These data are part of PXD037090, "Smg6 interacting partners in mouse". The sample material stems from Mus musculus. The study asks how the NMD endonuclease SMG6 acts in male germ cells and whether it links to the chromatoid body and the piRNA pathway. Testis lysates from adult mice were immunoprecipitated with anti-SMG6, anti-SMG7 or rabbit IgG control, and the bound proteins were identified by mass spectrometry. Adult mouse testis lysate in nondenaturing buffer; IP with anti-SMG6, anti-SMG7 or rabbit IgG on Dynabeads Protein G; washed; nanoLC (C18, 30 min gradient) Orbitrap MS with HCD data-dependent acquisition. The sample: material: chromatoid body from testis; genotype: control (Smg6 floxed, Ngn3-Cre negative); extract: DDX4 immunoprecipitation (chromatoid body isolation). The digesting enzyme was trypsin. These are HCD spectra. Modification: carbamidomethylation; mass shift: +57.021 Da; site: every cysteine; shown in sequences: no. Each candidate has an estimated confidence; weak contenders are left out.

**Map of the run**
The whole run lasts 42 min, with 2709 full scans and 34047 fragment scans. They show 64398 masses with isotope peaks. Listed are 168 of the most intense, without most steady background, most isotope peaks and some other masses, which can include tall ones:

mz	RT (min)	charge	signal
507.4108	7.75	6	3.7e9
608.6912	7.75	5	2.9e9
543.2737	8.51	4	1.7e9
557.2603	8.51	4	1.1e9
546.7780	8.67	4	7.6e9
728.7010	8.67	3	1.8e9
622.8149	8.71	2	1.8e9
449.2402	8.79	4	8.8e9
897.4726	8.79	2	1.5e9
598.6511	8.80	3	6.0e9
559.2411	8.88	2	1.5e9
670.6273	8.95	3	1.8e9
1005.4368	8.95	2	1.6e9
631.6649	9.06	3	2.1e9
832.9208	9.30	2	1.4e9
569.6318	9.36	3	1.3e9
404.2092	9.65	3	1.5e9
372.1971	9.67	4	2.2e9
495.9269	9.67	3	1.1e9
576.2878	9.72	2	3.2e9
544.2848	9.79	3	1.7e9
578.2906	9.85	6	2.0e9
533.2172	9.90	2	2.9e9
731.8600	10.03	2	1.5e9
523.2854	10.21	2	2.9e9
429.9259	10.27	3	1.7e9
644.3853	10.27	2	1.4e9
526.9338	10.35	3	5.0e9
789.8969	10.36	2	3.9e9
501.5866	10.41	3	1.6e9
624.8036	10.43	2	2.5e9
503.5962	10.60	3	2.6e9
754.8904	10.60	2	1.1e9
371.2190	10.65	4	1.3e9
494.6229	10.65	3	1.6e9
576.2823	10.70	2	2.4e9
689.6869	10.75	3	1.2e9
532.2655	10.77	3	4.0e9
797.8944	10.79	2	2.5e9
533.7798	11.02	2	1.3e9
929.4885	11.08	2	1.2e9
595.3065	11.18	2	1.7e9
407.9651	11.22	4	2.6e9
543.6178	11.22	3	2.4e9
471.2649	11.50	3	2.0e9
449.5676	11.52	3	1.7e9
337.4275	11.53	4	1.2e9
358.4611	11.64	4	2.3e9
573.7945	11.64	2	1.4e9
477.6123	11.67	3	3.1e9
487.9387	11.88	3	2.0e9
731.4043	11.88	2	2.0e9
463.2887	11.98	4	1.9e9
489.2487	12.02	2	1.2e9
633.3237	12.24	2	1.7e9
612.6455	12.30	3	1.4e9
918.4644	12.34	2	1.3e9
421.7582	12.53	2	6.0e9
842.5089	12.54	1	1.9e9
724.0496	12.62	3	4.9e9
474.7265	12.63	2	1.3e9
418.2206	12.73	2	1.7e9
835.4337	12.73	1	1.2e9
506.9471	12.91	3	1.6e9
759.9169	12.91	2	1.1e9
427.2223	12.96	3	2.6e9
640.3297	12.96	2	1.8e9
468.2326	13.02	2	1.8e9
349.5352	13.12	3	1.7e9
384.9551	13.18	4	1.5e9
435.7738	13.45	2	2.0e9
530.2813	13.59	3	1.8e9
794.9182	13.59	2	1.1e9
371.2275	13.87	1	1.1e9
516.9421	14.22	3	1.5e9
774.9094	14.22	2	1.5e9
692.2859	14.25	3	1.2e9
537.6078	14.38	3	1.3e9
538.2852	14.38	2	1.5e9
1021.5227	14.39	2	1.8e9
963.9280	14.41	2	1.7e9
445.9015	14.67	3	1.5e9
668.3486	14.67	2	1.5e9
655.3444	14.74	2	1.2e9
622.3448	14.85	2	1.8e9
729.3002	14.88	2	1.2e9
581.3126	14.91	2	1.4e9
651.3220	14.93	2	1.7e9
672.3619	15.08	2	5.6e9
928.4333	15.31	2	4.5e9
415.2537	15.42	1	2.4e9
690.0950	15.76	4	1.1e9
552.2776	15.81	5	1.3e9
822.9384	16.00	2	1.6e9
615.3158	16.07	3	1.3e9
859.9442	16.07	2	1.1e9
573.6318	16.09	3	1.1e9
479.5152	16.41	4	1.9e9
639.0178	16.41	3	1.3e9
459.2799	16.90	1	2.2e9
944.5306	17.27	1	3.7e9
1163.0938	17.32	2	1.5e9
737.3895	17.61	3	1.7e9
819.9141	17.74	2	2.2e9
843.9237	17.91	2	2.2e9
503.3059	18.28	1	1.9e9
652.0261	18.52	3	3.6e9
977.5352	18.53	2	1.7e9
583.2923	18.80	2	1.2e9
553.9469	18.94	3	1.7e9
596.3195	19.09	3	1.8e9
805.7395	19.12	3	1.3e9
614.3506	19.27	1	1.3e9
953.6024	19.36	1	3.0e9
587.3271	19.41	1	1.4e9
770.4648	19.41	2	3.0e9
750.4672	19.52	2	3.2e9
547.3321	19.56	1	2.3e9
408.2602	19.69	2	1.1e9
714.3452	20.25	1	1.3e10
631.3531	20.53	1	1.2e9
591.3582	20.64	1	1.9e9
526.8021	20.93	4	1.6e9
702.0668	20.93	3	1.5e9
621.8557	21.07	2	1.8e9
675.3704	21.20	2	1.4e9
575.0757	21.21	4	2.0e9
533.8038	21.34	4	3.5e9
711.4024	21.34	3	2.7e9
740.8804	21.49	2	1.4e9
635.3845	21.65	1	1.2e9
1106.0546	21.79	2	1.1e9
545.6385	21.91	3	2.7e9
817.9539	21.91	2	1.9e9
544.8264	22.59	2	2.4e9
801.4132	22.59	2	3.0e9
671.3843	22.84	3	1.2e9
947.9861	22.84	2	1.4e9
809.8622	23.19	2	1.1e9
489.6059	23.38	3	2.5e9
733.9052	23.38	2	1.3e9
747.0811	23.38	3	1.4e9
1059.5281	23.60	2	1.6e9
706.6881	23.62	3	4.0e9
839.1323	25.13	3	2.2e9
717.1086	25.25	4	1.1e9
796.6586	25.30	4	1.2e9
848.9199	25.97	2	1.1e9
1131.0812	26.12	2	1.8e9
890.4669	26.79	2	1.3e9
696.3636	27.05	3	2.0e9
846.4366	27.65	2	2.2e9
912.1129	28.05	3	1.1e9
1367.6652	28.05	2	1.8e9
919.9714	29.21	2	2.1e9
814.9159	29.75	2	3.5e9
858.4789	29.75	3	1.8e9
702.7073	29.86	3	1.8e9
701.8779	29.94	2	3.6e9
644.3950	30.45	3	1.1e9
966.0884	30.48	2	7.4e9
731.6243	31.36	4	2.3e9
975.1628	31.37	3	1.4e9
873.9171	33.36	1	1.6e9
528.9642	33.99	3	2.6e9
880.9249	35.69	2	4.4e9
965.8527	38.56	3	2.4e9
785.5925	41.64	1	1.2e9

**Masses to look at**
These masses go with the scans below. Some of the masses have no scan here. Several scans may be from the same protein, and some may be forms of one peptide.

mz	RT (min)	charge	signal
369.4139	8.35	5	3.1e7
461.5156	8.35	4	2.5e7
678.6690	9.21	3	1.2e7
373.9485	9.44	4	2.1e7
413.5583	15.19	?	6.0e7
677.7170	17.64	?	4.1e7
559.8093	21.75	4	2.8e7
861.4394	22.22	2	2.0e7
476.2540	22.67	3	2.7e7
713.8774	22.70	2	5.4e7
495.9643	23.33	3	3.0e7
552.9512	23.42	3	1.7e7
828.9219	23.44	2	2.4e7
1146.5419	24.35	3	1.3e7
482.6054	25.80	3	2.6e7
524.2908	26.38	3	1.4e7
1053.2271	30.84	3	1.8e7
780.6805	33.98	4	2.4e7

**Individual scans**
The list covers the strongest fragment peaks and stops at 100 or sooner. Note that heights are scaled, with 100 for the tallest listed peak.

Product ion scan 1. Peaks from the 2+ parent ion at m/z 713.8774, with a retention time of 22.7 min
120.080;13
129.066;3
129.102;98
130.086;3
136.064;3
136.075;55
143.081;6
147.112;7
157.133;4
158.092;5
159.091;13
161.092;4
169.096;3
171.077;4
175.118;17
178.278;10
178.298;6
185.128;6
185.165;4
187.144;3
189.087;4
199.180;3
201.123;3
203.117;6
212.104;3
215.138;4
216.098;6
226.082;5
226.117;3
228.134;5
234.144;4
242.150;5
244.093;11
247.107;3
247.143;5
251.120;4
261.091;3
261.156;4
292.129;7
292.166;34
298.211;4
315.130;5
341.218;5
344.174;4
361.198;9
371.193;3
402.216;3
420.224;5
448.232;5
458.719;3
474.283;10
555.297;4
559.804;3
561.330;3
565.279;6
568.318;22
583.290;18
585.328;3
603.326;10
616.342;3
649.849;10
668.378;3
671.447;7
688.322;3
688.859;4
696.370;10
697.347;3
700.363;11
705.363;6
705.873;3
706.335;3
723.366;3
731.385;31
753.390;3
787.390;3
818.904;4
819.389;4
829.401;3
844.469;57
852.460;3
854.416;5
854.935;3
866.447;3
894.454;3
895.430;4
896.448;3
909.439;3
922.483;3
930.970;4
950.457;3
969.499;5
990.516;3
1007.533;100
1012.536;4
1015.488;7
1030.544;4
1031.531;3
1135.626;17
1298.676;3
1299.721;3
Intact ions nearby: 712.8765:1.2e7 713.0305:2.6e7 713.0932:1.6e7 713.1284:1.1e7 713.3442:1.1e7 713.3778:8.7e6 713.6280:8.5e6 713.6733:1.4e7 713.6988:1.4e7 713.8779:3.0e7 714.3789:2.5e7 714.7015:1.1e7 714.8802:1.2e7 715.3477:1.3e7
Peak annotations:
| m/z | ion |
|---|---|
| 175.118 | y1 |
| 361.198 | y2 |
| 474.283 | y3 |
| 603.326 | y4 |
| 731.385 | y5 |
| 844.469 | y6 |
| 1007.533 | y7 |
| 1135.626 | y8 |
| 568.318 | y8²⁺ |
| 649.849 | y9²⁺ |
| 129.066 | b2 |
| 292.129 | b3 |
| 420.224 | b4 |
| 583.290 | b5 |
| 696.370 | b6 |
| 158.092 | y1-NH3 |
| 344.174 | y2-NH3 |
| 559.804 | y8-NH3²⁺ |
| 402.216 | b4-H2O |
| 565.279 | b5-H2O |
| 555.297 | a5 |
| 668.378 | a6 |
| 705.363 | prec-NH3²⁺ |
| 242.150 | int(IQ) |
| 292.166 | int(YK) |
| 371.193 | int(IQE) |
| 136.075 | immonium Y |
| 159.091 | immonium W |
Candidate: GAYKYIQELWR [secure, 99%]
From: Large ribosomal subunit protein eL15 (Rpl15, Q9CZM2)

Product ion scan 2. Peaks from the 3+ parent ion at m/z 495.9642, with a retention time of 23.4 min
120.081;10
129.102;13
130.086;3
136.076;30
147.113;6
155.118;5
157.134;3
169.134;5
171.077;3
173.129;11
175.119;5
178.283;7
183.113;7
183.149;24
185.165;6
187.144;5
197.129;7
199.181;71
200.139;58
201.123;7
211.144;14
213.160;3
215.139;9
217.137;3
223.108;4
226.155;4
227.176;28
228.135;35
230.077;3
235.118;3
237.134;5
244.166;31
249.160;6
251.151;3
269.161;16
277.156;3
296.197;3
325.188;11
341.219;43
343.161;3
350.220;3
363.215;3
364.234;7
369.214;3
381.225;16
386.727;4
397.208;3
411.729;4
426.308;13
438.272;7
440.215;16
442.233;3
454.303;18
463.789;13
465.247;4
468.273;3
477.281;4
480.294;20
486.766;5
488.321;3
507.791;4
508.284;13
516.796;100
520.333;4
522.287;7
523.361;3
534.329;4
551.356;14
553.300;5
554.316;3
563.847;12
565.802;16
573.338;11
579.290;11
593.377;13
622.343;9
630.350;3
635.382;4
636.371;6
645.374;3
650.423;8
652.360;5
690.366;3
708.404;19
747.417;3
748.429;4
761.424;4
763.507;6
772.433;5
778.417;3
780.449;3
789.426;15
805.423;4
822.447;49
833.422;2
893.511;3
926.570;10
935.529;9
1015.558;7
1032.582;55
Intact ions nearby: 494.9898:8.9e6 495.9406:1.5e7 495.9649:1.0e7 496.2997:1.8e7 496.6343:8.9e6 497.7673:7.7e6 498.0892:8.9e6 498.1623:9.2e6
Peak annotations:
| m/z | ion |
|---|---|
| 147.113 | y1 |
| 244.166 | y2 |
| 381.225 | y3 |
| 480.294 | y4 |
| 593.377 | y5 |
| 708.404 | y6 |
| 822.447 | y7 |
| 411.729 | y7²⁺ |
| 935.529 | y8 |
| 468.273 | y8²⁺ |
| 1032.582 | y9 |
| 516.796 | y9²⁺ |
| 573.338 | y10²⁺ |
| 227.176 | b2 |
| 341.219 | b3 |
| 454.303 | b4 |
| 551.356 | b5 |
| 893.511 | b8 |
| 129.102 | y1-H2O |
| 130.086 | y1-NH3 |
| 226.155 | y2-H2O |
| 363.215 | y3-H2O |
| 805.423 | y7-NH3 |
| 1015.558 | y9-NH3 |
| 507.791 | y9-H2O²⁺ |
| 508.284 | y9-NH3²⁺ |
| 534.329 | b5-NH3 |
| 199.181 | a2 |
| 426.308 | a4 |
| 523.361 | a5 |
| 183.149 | int(IP-CO) |
| 185.165 | int(IV-CO) |
| 200.139 | int(LN-CO) |
| 211.144 | int(IP) |
| 213.160 | int(IV) |
| 228.135 | int(LN) |
| 230.077 | int(ND) |
| 235.118 | int(HP) |
| 237.134 | int(VH) |
| 325.188 | int(NIP) |
| 343.161 | int(IND) |
| 350.220 | int(IVH) |
| 438.272 | int(LNIP) |
| 440.215 | int(PIND) |
| 442.233 | int(NDIV) |
| 465.247 | int(DIVH) |
| 553.300 | int(PINDI) |
Candidate: LLNIPINDIVHPK [secure, 99%]
From: DnaJ homolog subfamily B member 13 (Dnajb13, Q80Y75)

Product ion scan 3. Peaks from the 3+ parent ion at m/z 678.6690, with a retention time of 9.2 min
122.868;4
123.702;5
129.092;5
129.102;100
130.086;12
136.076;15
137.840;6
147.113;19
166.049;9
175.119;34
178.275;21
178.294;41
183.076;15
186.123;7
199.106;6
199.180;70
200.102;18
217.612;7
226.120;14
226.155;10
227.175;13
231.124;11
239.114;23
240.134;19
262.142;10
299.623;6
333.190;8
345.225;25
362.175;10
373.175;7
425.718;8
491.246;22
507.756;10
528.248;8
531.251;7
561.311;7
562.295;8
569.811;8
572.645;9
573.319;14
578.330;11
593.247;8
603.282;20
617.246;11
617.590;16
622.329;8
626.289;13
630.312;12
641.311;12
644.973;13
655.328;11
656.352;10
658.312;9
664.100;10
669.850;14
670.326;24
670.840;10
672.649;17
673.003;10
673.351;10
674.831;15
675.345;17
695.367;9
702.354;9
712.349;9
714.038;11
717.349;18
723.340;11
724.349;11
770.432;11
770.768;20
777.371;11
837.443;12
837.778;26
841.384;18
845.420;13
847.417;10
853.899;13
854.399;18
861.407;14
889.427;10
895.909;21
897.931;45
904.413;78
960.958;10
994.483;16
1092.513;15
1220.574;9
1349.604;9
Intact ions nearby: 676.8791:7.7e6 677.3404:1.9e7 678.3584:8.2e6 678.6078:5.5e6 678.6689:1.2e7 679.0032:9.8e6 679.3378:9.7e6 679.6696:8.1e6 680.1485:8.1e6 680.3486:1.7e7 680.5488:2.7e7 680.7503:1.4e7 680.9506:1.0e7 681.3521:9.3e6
Peak annotations:
| m/z | ion |
|---|---|
| 175.119 | y1 |
| 345.225 | y3 |
| 717.349 | y6 |
| 1092.513 | y9 |
| 1220.574 | y10 |
| 674.831 | y11²⁺ |
| 853.899 | y14²⁺ |
| 904.413 | y15²⁺ |
| 603.282 | y15³⁺ |
| 960.958 | y16²⁺ |
| 227.175 | b2 |
| 895.909 | y15-NH3²⁺ |
| 199.180 | a2 |
| 673.003 | prec-NH3³⁺ |
| 854.399 | y14²⁺ iso1 |
Candidate: LITDNEKQCSKQEDGIR [secure, 99%]
From: Structural maintenance of chromosomes protein 1B (Smc1b, Q920F6)

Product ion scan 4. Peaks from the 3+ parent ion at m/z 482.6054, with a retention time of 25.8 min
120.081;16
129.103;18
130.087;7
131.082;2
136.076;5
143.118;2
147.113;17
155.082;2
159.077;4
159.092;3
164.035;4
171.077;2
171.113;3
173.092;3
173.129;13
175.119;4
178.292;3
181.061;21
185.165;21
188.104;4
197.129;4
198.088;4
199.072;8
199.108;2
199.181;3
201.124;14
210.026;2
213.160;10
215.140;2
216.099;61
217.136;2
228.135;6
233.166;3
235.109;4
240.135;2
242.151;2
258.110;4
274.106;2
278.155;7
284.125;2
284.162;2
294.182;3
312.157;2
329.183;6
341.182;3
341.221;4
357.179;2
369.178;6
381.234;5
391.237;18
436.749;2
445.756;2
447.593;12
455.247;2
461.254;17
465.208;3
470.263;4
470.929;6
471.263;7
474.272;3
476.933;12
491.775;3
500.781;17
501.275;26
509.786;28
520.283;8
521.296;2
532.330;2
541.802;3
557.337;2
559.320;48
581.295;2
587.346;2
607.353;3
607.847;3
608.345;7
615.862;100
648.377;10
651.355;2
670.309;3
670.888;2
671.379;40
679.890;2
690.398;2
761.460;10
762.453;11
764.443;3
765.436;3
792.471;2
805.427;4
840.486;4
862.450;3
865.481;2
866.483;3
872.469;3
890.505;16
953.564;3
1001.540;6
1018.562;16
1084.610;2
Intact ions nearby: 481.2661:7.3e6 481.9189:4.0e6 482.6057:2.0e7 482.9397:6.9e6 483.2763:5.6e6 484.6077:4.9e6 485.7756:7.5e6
Peak annotations:
| m/z | ion |
|---|---|
| 147.113 | y1 |
| 278.155 | y2 |
| 391.237 | y3 |
| 520.283 | y4 |
| 648.377 | y5 |
| 761.460 | y6 |
| 381.234 | y6²⁺ |
| 890.505 | y7 |
| 445.756 | y7²⁺ |
| 1018.562 | y8 |
| 509.786 | y8²⁺ |
| 559.320 | y9²⁺ |
| 615.862 | y10²⁺ |
| 679.890 | y11²⁺ |
| 216.099 | b2 |
| 329.183 | b3 |
| 129.103 | y1-H2O |
| 130.087 | y1-NH3 |
| 436.749 | y7-H2O²⁺ |
| 1001.540 | y8-NH3 |
| 500.781 | y8-H2O²⁺ |
| 501.275 | y8-NH3²⁺ |
| 607.353 | y10-NH3²⁺ |
| 670.888 | y11-H2O²⁺ |
| 671.379 | y11-NH3²⁺ |
| 198.088 | b2-H2O |
| 199.072 | b2-NH3 |
| 312.157 | b3-NH3 |
| 188.104 | a2 |
| 476.933 | prec-NH3³⁺ |
| 185.165 | int(LV-CO) |
| 213.160 | int(LV) |
| 228.135 | int(VQ) |
| 242.151 | int(QL) |
| 258.110 | int(QE) |
| 341.221 | int(QLV) |
| 357.179 | int(VQE) |
| 470.263 | int(LVQE) |
Candidate: SQLVQELKELMK [secure, 99%]
From: Structural maintenance of chromosomes protein 1B (Smc1b, Q920F6)

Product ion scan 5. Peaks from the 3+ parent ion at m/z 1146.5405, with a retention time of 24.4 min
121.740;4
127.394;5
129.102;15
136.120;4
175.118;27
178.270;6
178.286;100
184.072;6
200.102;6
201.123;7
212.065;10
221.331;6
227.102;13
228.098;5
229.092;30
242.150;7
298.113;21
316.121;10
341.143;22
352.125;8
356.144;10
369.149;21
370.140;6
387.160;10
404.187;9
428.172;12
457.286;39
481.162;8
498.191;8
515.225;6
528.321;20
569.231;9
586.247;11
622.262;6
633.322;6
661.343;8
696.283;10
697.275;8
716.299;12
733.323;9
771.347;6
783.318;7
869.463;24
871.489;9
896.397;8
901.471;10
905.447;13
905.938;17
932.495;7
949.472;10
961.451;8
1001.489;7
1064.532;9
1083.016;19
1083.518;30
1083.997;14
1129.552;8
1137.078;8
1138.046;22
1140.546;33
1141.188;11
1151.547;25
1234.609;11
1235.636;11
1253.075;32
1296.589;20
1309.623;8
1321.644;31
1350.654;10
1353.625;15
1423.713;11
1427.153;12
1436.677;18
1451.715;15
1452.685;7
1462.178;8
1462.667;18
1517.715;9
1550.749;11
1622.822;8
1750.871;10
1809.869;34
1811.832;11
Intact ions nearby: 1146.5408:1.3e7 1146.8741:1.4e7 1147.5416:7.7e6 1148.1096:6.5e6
Peak annotations:
| m/z | ion |
|---|---|
| 175.118 | y1 |
| 457.286 | y4 |
| 528.321 | y5 |
| 901.471 | y8 |
| 1064.532 | y9 |
| 1151.547 | y10 |
| 1321.644 | y12 |
| 661.343 | y12²⁺ |
| 1436.677 | y13 |
| 1809.869 | y16 |
| 905.447 | y16²⁺ |
| 1083.016 | y19²⁺ |
| 1253.075 | y22²⁺ |
| 1296.589 | y23²⁺ |
| 1462.178 | y26²⁺ |
| 229.092 | b2 |
| 316.121 | b3 |
| 387.160 | b4 |
| 515.225 | b5 |
| 586.247 | b6 |
| 733.323 | b7 |
| 961.451 | y17-NH3²⁺ |
| 1517.715 | y27-NH3²⁺ |
| 212.065 | b2-NH3 |
| 298.113 | b3-H2O |
| 369.149 | b4-H2O |
| 370.140 | b4-NH3 |
| 498.191 | b5-NH3 |
| 569.231 | b6-NH3 |
| 716.299 | b7-NH3 |
| 1353.625 | b13-NH3 |
| 1140.546 | prec-H2O³⁺ |
| 200.102 | int(AQ) |
| 201.123 | int(LS) |
| 227.102 | int(PE) |
| 341.143 | int(PEN) |
| 356.144 | int(PEE) |
| 696.283 | int(PENPEE) |
| 1083.518 | y19²⁺ iso1 |
| 1462.667 | y26²⁺ iso1 |
Candidate: NNSAQAFLSPENPEEPYLDGISYNCVAPGKR [secure, 99%]
From: Structural maintenance of chromosomes protein 1B (Smc1b, Q920F6)

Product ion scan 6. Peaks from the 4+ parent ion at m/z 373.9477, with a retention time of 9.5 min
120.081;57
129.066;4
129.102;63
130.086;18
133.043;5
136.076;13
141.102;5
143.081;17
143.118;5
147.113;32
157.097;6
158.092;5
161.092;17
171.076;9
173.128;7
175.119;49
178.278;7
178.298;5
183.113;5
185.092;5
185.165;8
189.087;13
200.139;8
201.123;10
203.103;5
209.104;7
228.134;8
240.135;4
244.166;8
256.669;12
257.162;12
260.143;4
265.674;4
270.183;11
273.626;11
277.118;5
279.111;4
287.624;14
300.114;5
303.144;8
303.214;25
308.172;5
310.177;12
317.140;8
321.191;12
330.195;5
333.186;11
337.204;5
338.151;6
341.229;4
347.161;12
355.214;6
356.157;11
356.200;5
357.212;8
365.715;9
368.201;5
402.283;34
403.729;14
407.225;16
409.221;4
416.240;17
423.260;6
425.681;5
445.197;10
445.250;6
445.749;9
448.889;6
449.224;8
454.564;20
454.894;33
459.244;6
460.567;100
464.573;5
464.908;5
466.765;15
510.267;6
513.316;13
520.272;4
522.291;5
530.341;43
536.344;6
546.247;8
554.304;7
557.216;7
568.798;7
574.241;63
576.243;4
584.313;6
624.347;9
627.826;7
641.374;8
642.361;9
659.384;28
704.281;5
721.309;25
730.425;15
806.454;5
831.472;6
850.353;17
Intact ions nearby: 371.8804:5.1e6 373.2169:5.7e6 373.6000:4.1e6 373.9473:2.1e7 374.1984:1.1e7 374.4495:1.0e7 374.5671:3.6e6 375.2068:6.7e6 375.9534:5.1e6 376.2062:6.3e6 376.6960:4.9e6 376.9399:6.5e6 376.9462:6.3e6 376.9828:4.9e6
Peak annotations:
| m/z | ion |
|---|---|
| 175.119 | y1 |
| 303.214 | y2 |
| 402.283 | y3 |
| 530.341 | y4 |
| 265.674 | y4²⁺ |
| 659.384 | y5 |
| 330.195 | y5²⁺ |
| 806.454 | y6 |
| 403.729 | y6²⁺ |
| 407.225 | y9³⁺ |
| 460.567 | y10³⁺ |
| 546.247 | b8²⁺ |
| 158.092 | y1-NH3 |
| 513.316 | y4-NH3 |
| 257.162 | y4-NH3²⁺ |
| 641.374 | y5-H2O |
| 642.361 | y5-NH3 |
| 321.191 | y5-H2O²⁺ |
| 459.244 | y7-H2O²⁺ |
| 445.197 | int(CRQ) |
| 574.241 | int(CRQE) |
| 120.081 | immonium F |
| 133.043 | immonium C(cam) |
Candidate: ICRQEFEQVKR [secure, 99%]
From: Structural maintenance of chromosomes protein 1B (Smc1b, Q920F6)

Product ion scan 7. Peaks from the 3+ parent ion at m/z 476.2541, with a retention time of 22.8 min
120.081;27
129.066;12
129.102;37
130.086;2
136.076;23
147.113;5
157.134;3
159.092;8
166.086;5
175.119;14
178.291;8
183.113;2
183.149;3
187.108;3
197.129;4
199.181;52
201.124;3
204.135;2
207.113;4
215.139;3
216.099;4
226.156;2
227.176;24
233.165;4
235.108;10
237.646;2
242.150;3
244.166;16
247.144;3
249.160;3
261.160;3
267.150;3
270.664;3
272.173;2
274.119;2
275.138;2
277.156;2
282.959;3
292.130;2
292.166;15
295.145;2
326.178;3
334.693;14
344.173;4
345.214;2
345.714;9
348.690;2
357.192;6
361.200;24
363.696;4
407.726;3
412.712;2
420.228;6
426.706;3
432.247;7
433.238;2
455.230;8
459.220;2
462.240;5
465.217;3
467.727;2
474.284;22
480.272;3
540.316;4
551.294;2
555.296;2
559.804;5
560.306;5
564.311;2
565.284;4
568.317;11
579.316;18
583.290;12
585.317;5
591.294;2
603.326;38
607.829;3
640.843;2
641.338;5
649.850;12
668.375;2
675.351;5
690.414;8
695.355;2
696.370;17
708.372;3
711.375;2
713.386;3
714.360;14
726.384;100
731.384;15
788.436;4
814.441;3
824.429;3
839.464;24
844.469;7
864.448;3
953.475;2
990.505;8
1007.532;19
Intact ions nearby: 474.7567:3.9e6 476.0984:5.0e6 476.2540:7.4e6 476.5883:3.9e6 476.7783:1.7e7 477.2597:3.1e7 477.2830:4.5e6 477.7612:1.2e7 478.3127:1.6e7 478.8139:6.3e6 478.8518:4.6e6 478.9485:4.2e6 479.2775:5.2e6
The same neutral mass as scan 1, at another charge and at about the same time. Recurring here: scan 1's y2, y3, y4, y5, y6, y7, y8²⁺ and y9²⁺.
Peak annotations:
| m/z | ion |
|---|---|
| 175.119 | y1 |
| 361.200 | y2 |
| 474.284 | y3 |
| 237.646 | y3²⁺ |
| 603.326 | y4 |
| 731.384 | y5 |
| 844.469 | y6 |
| 1007.532 | y7 |
| 568.317 | y8²⁺ |
| 649.850 | y9²⁺ |
| 129.066 | b2 |
| 292.130 | b3 |
| 420.228 | b4 |
| 583.290 | b5 |
| 696.370 | b6 |
| 348.690 | b6²⁺ |
| 824.429 | b7 |
| 953.475 | b8 |
| 344.173 | y2-NH3 |
| 585.317 | y4-H2O |
| 714.360 | y5-NH3 |
| 357.192 | y5-H2O²⁺ |
| 990.505 | y7-NH3 |
| 559.804 | y8-NH3²⁺ |
| 640.843 | y9-H2O²⁺ |
| 641.338 | y9-NH3²⁺ |
| 274.119 | b3-H2O |
| 565.284 | b5-H2O |
| 555.296 | a5 |
| 668.375 | a6 |
| 455.230 | int(YKY) |
| 136.076 | immonium Y |
| 159.092 | immonium W |
| 560.306 | y8-NH3²⁺ iso1 |
Candidate: GAYKYIQELWR [secure, 99%]
From: Large ribosomal subunit protein eL15 (Rpl15, Q9CZM2)

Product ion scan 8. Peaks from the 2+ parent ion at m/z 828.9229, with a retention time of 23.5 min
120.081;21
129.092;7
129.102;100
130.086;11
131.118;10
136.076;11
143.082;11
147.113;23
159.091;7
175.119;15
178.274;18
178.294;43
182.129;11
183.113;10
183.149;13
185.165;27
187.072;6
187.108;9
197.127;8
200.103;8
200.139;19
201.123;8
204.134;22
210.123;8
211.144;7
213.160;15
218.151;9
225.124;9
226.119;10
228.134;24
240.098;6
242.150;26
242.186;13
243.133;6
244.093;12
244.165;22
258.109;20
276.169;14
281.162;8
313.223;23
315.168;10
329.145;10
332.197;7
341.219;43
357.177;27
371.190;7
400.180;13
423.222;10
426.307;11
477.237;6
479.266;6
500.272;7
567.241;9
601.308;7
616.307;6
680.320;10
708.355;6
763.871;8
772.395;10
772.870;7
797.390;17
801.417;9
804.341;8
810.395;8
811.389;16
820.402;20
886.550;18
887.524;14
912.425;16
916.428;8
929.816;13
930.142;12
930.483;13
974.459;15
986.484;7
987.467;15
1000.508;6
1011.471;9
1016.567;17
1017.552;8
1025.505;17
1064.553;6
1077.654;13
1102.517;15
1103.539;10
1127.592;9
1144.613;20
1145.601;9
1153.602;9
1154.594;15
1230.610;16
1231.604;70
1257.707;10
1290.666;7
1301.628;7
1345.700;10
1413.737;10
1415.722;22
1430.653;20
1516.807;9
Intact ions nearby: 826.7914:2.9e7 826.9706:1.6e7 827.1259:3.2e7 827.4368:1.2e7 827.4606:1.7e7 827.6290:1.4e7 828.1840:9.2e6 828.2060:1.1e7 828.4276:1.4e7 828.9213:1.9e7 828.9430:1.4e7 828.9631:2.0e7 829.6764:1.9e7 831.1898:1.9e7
Peak annotations:
| m/z | ion |
|---|---|
| 147.113 | y1 |
| 204.134 | y2 |
| 332.197 | y3 |
| 479.266 | y4 |
| 797.390 | y7 |
| 912.425 | y8 |
| 1025.505 | y9 |
| 1153.602 | y10 |
| 1415.722 | y12 |
| 708.355 | y12²⁺ |
| 772.395 | y13²⁺ |
| 242.150 | b2 |
| 357.177 | b3 |
| 1064.553 | b9 |
| 129.102 | y1-H2O |
| 130.086 | y1-NH3 |
| 187.108 | y2-NH3 |
| 315.168 | y3-NH3 |
| 763.871 | y13-NH3²⁺ |
| 225.124 | b2-NH3 |
| 820.402 | prec-NH3²⁺ |
| 120.081 | immonium F |
Candidate: LQDFKLDFGNFQGK [secure, 99%]
From: Gamma-glutamylcyclotransferase (Ggct, Q9D7X8)

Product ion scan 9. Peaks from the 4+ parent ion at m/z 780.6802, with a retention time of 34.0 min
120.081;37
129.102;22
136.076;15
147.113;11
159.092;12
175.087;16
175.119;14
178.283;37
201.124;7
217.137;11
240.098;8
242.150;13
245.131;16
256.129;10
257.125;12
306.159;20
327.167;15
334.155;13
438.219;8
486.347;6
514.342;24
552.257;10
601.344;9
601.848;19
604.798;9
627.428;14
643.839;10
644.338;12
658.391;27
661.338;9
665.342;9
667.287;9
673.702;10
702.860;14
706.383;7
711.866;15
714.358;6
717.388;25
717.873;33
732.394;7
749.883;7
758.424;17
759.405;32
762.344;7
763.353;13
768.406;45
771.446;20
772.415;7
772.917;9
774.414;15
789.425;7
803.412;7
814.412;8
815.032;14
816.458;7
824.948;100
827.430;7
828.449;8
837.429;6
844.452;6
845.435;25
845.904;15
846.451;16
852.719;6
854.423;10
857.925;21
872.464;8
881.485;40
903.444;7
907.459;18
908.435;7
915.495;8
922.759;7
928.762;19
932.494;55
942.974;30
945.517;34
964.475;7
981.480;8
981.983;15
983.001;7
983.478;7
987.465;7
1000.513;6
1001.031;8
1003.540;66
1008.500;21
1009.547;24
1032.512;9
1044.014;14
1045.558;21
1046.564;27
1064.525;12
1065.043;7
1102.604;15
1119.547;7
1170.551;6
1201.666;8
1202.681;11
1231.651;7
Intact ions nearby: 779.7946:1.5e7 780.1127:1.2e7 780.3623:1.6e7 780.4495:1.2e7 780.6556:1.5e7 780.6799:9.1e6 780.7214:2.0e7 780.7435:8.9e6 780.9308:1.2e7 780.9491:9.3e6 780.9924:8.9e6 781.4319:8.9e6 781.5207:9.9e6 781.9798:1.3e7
Peak annotations:
| m/z | ion |
|---|---|
| 147.113 | y1 |
| 932.494 | y8 |
| 1003.540 | y9 |
| 1102.604 | y10 |
| 604.798 | b11²⁺ |
| 661.338 | b12²⁺ |
| 711.866 | b13²⁺ |
| 768.406 | b14²⁺ |
| 824.948 | b15²⁺ |
| 881.485 | b16²⁺ |
| 945.517 | b17²⁺ |
| 1009.547 | b18²⁺ |
| 706.383 | b19³⁺ |
| 129.102 | y1-H2O |
| 828.449 | y7-NH3 |
| 854.423 | b8-NH3 |
| 983.478 | b9-NH3 |
| 702.860 | b13-H2O²⁺ |
| 759.405 | b14-H2O²⁺ |
| 1001.031 | b18-NH3²⁺ |
Candidate: ALQSDKEVEAHLTLLLQQVASQENTLLK [probable, 90%]
From: Structural maintenance of chromosomes protein 1B (Smc1b, Q920F6)

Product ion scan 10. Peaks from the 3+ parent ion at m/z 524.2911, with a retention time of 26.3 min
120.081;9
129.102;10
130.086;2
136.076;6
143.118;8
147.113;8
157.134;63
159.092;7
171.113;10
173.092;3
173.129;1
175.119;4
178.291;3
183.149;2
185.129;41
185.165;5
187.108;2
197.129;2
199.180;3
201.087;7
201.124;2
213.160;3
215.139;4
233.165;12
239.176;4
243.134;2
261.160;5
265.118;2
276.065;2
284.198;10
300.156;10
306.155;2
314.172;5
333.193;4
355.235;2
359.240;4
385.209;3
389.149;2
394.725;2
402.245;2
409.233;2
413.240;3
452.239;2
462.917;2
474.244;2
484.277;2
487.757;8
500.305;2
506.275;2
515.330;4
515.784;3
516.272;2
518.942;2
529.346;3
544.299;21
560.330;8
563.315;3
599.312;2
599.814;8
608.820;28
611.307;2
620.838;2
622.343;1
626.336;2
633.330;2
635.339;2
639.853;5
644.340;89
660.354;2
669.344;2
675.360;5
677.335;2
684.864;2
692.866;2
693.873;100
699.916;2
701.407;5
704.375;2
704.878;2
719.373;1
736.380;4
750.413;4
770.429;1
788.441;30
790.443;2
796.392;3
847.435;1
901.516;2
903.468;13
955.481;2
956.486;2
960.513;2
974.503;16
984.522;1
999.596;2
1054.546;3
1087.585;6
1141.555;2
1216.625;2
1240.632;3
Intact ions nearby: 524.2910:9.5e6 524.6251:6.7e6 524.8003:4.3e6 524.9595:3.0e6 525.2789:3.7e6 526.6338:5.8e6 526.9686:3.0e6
Peak annotations:
| m/z | ion |
|---|---|
| 147.113 | y1 |
| 333.193 | y2 |
| 560.330 | y4 |
| 675.360 | y5 |
| 788.441 | y6 |
| 394.725 | y6²⁺ |
| 903.468 | y7 |
| 452.239 | y7²⁺ |
| 974.503 | y8 |
| 487.757 | y8²⁺ |
| 1087.585 | y9 |
| 544.299 | y9²⁺ |
| 1216.625 | y10 |
| 608.820 | y10²⁺ |
| 644.340 | y11²⁺ |
| 693.873 | y12²⁺ |
| 462.917 | y12³⁺ |
| 750.413 | y13²⁺ |
| 185.129 | b2 |
| 284.198 | b3 |
| 355.235 | b4 |
| 484.277 | b5 |
| 129.102 | y1-H2O |
| 130.086 | y1-NH3 |
| 770.429 | y6-H2O |
| 599.814 | y10-H2O²⁺ |
| 635.339 | y11-H2O²⁺ |
| 684.864 | y12-H2O²⁺ |
| 157.134 | a2 |
| 143.118 | int(VA-CO) |
| 171.113 | int(VA) |
| 173.092 | int(AE-CO) |
| 185.165 | int(LV-CO) |
| 201.087 | int(AE) |
| 213.160 | int(LV) |
| 215.139 | int(EL-CO) |
| 243.134 | int(EL) |
| 300.156 | int(VAE) |
| 314.172 | int(AEL) |
| 385.209 | int(AELA) |
| 413.240 | int(LVAE) |
| 159.092 | immonium W |
Candidate: ALVAELADLDRAWK [secure, 99%]
From: Structural maintenance of chromosomes protein 1B (Smc1b, Q920F6)

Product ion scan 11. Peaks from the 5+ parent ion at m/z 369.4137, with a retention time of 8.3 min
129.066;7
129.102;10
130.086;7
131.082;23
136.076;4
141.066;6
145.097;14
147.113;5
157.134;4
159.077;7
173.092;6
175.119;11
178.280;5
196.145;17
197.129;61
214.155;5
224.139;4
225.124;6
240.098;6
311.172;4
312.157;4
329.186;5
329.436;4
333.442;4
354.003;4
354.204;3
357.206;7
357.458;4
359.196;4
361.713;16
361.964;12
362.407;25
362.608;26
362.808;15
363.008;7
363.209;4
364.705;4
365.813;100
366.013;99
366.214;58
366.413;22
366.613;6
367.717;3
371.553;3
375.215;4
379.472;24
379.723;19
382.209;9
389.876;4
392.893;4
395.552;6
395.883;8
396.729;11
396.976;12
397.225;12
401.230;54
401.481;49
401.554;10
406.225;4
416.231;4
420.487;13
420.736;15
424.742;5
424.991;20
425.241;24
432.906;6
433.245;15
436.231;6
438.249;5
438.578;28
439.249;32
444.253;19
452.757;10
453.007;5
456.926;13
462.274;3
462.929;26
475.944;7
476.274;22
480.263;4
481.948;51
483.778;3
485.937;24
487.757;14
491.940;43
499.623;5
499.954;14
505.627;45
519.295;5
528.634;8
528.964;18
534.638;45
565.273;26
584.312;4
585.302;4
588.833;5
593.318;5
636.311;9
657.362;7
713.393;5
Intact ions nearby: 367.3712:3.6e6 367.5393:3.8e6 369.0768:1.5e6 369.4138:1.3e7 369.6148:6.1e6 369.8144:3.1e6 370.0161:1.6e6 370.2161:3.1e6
Peak annotations:
| m/z | ion |
|---|---|
| 147.113 | y1 |
| 359.196 | y3 |
| 713.393 | y6 |
| 483.778 | y8²⁺ |
| 519.295 | y9²⁺ |
| 444.253 | y11³⁺ |
| 481.948 | y12³⁺ |
| 505.627 | y13³⁺ |
| 534.638 | y14³⁺ |
| 329.186 | b3 |
| 439.249 | b8²⁺ |
| 129.102 | y1-H2O |
| 130.086 | y1-NH3 |
| 588.833 | y10-NH3²⁺ |
| 657.362 | y11-NH3²⁺ |
| 224.139 | b2-H2O |
| 225.124 | b2-NH3 |
| 311.172 | b3-H2O |
| 312.157 | b3-NH3 |
| 382.209 | b4-H2O |
| 214.155 | a2 |
| 365.813 | prec-H2O⁵⁺ |
| 366.013 | prec-NH3⁵⁺ |
| 366.214 | prec-NH3⁵⁺ iso1 |
| 366.413 | prec-NH3⁵⁺ iso2 |
| 366.613 | prec-NH3⁵⁺ iso3 |
Candidate: QLSALHRAPRPTRPDK [secure, 99%]
From: Large ribosomal subunit protein eL15 (Rpl15, Q9CZM2)

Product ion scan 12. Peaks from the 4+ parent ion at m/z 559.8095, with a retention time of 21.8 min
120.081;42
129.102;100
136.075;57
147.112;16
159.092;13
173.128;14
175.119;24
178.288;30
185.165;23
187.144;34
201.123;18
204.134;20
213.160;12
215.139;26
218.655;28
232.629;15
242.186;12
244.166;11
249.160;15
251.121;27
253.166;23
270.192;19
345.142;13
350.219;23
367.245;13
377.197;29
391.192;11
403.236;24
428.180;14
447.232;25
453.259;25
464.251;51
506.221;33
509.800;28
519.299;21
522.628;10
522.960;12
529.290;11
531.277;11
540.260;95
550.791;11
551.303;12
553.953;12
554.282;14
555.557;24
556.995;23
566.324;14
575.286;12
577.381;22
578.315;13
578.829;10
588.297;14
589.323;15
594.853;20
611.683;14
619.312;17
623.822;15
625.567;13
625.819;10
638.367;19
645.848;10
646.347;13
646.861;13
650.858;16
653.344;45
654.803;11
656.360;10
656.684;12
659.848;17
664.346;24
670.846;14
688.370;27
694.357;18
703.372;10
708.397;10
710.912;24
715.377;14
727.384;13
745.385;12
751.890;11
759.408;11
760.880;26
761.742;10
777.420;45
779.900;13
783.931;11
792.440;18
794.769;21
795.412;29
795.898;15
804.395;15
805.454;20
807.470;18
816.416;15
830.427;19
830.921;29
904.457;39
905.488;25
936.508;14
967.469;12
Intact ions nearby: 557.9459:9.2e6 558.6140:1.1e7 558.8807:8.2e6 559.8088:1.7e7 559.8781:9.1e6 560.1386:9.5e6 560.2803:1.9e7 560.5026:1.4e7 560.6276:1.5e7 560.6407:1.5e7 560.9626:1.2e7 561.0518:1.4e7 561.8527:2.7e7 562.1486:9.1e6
Peak annotations:
| m/z | ion |
|---|---|
| 175.119 | y1 |
| 377.197 | y3 |
| 540.260 | y4 |
| 653.344 | y5 |
| 816.416 | y6 |
| 650.858 | y10²⁺ |
| 715.377 | y11²⁺ |
| 779.900 | y12²⁺ |
| 830.427 | y13²⁺ |
| 553.953 | y13³⁺ |
| 270.192 | b2 |
| 367.245 | b3 |
| 577.381 | b5 |
| 807.470 | b7 |
| 936.508 | b8 |
| 646.861 | b11²⁺ |
| 710.912 | b12²⁺ |
| 792.440 | b13²⁺ |
| 566.324 | b14³⁺ |
| 253.166 | b2-NH3 |
| 350.219 | b3-NH3 |
| 783.931 | b13-NH3²⁺ |
| 555.557 | prec-NH3⁴⁺ |
| 136.075 | immonium Y |
| 554.282 | y13³⁺ iso1 |
Candidate: IRPPLTEEKIDKYLYAMR [secure, 99%]
From: Hexokinase-1 (Hk1, P17710)

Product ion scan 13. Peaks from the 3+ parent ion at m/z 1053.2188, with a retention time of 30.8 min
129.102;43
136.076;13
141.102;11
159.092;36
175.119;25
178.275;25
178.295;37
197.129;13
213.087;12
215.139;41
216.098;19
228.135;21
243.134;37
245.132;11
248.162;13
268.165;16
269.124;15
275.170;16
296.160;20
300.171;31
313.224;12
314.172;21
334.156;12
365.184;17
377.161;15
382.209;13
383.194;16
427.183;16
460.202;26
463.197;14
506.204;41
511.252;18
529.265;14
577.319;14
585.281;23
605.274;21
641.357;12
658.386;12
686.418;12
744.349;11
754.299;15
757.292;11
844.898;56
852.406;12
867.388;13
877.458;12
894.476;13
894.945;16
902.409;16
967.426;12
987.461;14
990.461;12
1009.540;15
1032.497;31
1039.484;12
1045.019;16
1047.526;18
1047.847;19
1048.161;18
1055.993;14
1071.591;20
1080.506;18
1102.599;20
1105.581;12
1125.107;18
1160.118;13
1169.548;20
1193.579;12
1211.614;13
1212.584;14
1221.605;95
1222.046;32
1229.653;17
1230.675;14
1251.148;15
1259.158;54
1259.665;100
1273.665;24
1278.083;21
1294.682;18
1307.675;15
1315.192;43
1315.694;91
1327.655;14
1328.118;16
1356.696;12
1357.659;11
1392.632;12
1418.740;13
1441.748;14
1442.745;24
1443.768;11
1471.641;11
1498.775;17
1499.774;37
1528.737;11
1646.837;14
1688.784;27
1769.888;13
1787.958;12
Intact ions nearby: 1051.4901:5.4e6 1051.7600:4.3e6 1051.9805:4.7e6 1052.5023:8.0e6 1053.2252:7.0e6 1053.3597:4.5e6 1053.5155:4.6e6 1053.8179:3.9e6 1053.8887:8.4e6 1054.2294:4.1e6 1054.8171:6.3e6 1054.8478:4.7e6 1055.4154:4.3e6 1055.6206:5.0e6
Peak annotations: no ion series assigned
Candidate: unknown

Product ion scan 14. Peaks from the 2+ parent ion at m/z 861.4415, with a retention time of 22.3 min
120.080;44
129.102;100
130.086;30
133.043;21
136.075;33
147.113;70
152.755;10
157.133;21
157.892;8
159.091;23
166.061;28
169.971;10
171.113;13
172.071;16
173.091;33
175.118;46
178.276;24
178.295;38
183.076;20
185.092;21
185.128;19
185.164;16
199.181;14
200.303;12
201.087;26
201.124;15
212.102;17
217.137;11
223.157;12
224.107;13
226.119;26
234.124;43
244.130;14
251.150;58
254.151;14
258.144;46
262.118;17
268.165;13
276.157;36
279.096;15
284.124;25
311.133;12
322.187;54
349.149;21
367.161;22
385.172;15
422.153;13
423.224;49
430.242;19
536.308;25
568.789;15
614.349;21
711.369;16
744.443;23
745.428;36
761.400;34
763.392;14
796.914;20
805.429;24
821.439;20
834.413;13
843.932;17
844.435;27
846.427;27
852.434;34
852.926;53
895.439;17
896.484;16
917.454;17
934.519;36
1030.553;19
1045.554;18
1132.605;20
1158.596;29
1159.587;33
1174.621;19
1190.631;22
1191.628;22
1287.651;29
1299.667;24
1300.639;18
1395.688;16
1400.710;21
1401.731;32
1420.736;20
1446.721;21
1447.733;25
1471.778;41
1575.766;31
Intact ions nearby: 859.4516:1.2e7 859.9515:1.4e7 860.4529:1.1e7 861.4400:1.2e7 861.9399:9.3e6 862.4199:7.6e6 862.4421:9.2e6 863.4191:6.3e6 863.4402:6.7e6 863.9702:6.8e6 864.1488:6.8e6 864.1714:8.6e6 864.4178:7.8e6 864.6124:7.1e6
Peak annotations:
| m/z | ion |
|---|---|
| 147.113 | y1 |
| 276.157 | y2 |
| 423.224 | y3 |
| 536.308 | y4 |
| 821.439 | y6 |
| 934.519 | y7 |
| 1190.631 | y9 |
| 1420.736 | y11 |
| 761.400 | y12²⁺ |
| 796.914 | y13²⁺ |
| 201.087 | b2 |
| 1299.667 | b11 |
| 1446.721 | b12 |
| 1575.766 | b13 |
| 129.102 | y1-H2O |
| 130.086 | y1-NH3 |
| 258.144 | y2-H2O |
| 1045.554 | y8-NH3 |
| 183.076 | b2-H2O |
| 284.124 | b3-H2O |
| 385.172 | b4-H2O |
| 173.091 | a2 |
| 852.434 | prec-H2O²⁺ |
| 852.926 | prec-NH3²⁺ |
| 120.080 | immonium F |
| 1191.628 | y9 iso1 |
| 1447.733 | b12 iso1 |
Candidate: EATTEQQLRELFEK [secure, 99%]
From: Betaine--homocysteine S-methyltransferase 1 (Bhmt, O35490)

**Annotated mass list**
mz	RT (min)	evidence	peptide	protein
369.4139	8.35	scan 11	QLSALHRAPRPTRPDK	Rpl15
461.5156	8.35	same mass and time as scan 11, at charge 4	QLSALHRAPRPTRPDK	Rpl15
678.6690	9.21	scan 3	LITDNEKQCSKQEDGIR	Smc1b
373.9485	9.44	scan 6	ICRQEFEQVKR	Smc1b
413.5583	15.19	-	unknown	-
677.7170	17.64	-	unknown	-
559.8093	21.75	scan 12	IRPPLTEEKIDKYLYAMR	Hk1
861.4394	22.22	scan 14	EATTEQQLRELFEK	Bhmt
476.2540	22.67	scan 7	GAYKYIQELWR	Rpl15
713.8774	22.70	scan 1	GAYKYIQELWR	Rpl15
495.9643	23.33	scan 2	LLNIPINDIVHPK	Dnajb13
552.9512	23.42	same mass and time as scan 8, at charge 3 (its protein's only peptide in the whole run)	LQDFKLDFGNFQGK	Ggct (rests on one peptide)
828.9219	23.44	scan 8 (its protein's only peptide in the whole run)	LQDFKLDFGNFQGK	Ggct (rests on one peptide)
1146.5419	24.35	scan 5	NNSAQAFLSPENPEEPYLDGISYNCVAPGKR	Smc1b
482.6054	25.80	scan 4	SQLVQELKELMK	Smc1b
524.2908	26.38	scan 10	ALVAELADLDRAWK	Smc1b
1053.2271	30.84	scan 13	unknown	-
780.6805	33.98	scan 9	ALQSDKEVEAHLTLLLQQVASQENTLLK	Smc1b

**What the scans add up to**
- Scans 1, 7 and 11: 2 peptides of Large ribosomal subunit protein eL15 (Rpl15, Q9CZM2). These scans cover residues 2-12 and 32-47 of its 204 residues.
- Scans 3, 4, 5, 6, 9 and 10: 6 peptides of Structural maintenance of chromosomes protein 1B (Smc1b, Q920F6). These scans cover residues 318-348, 679-690, 987-1014, 1049-1059 and 1086-1116 of its 1248 residues.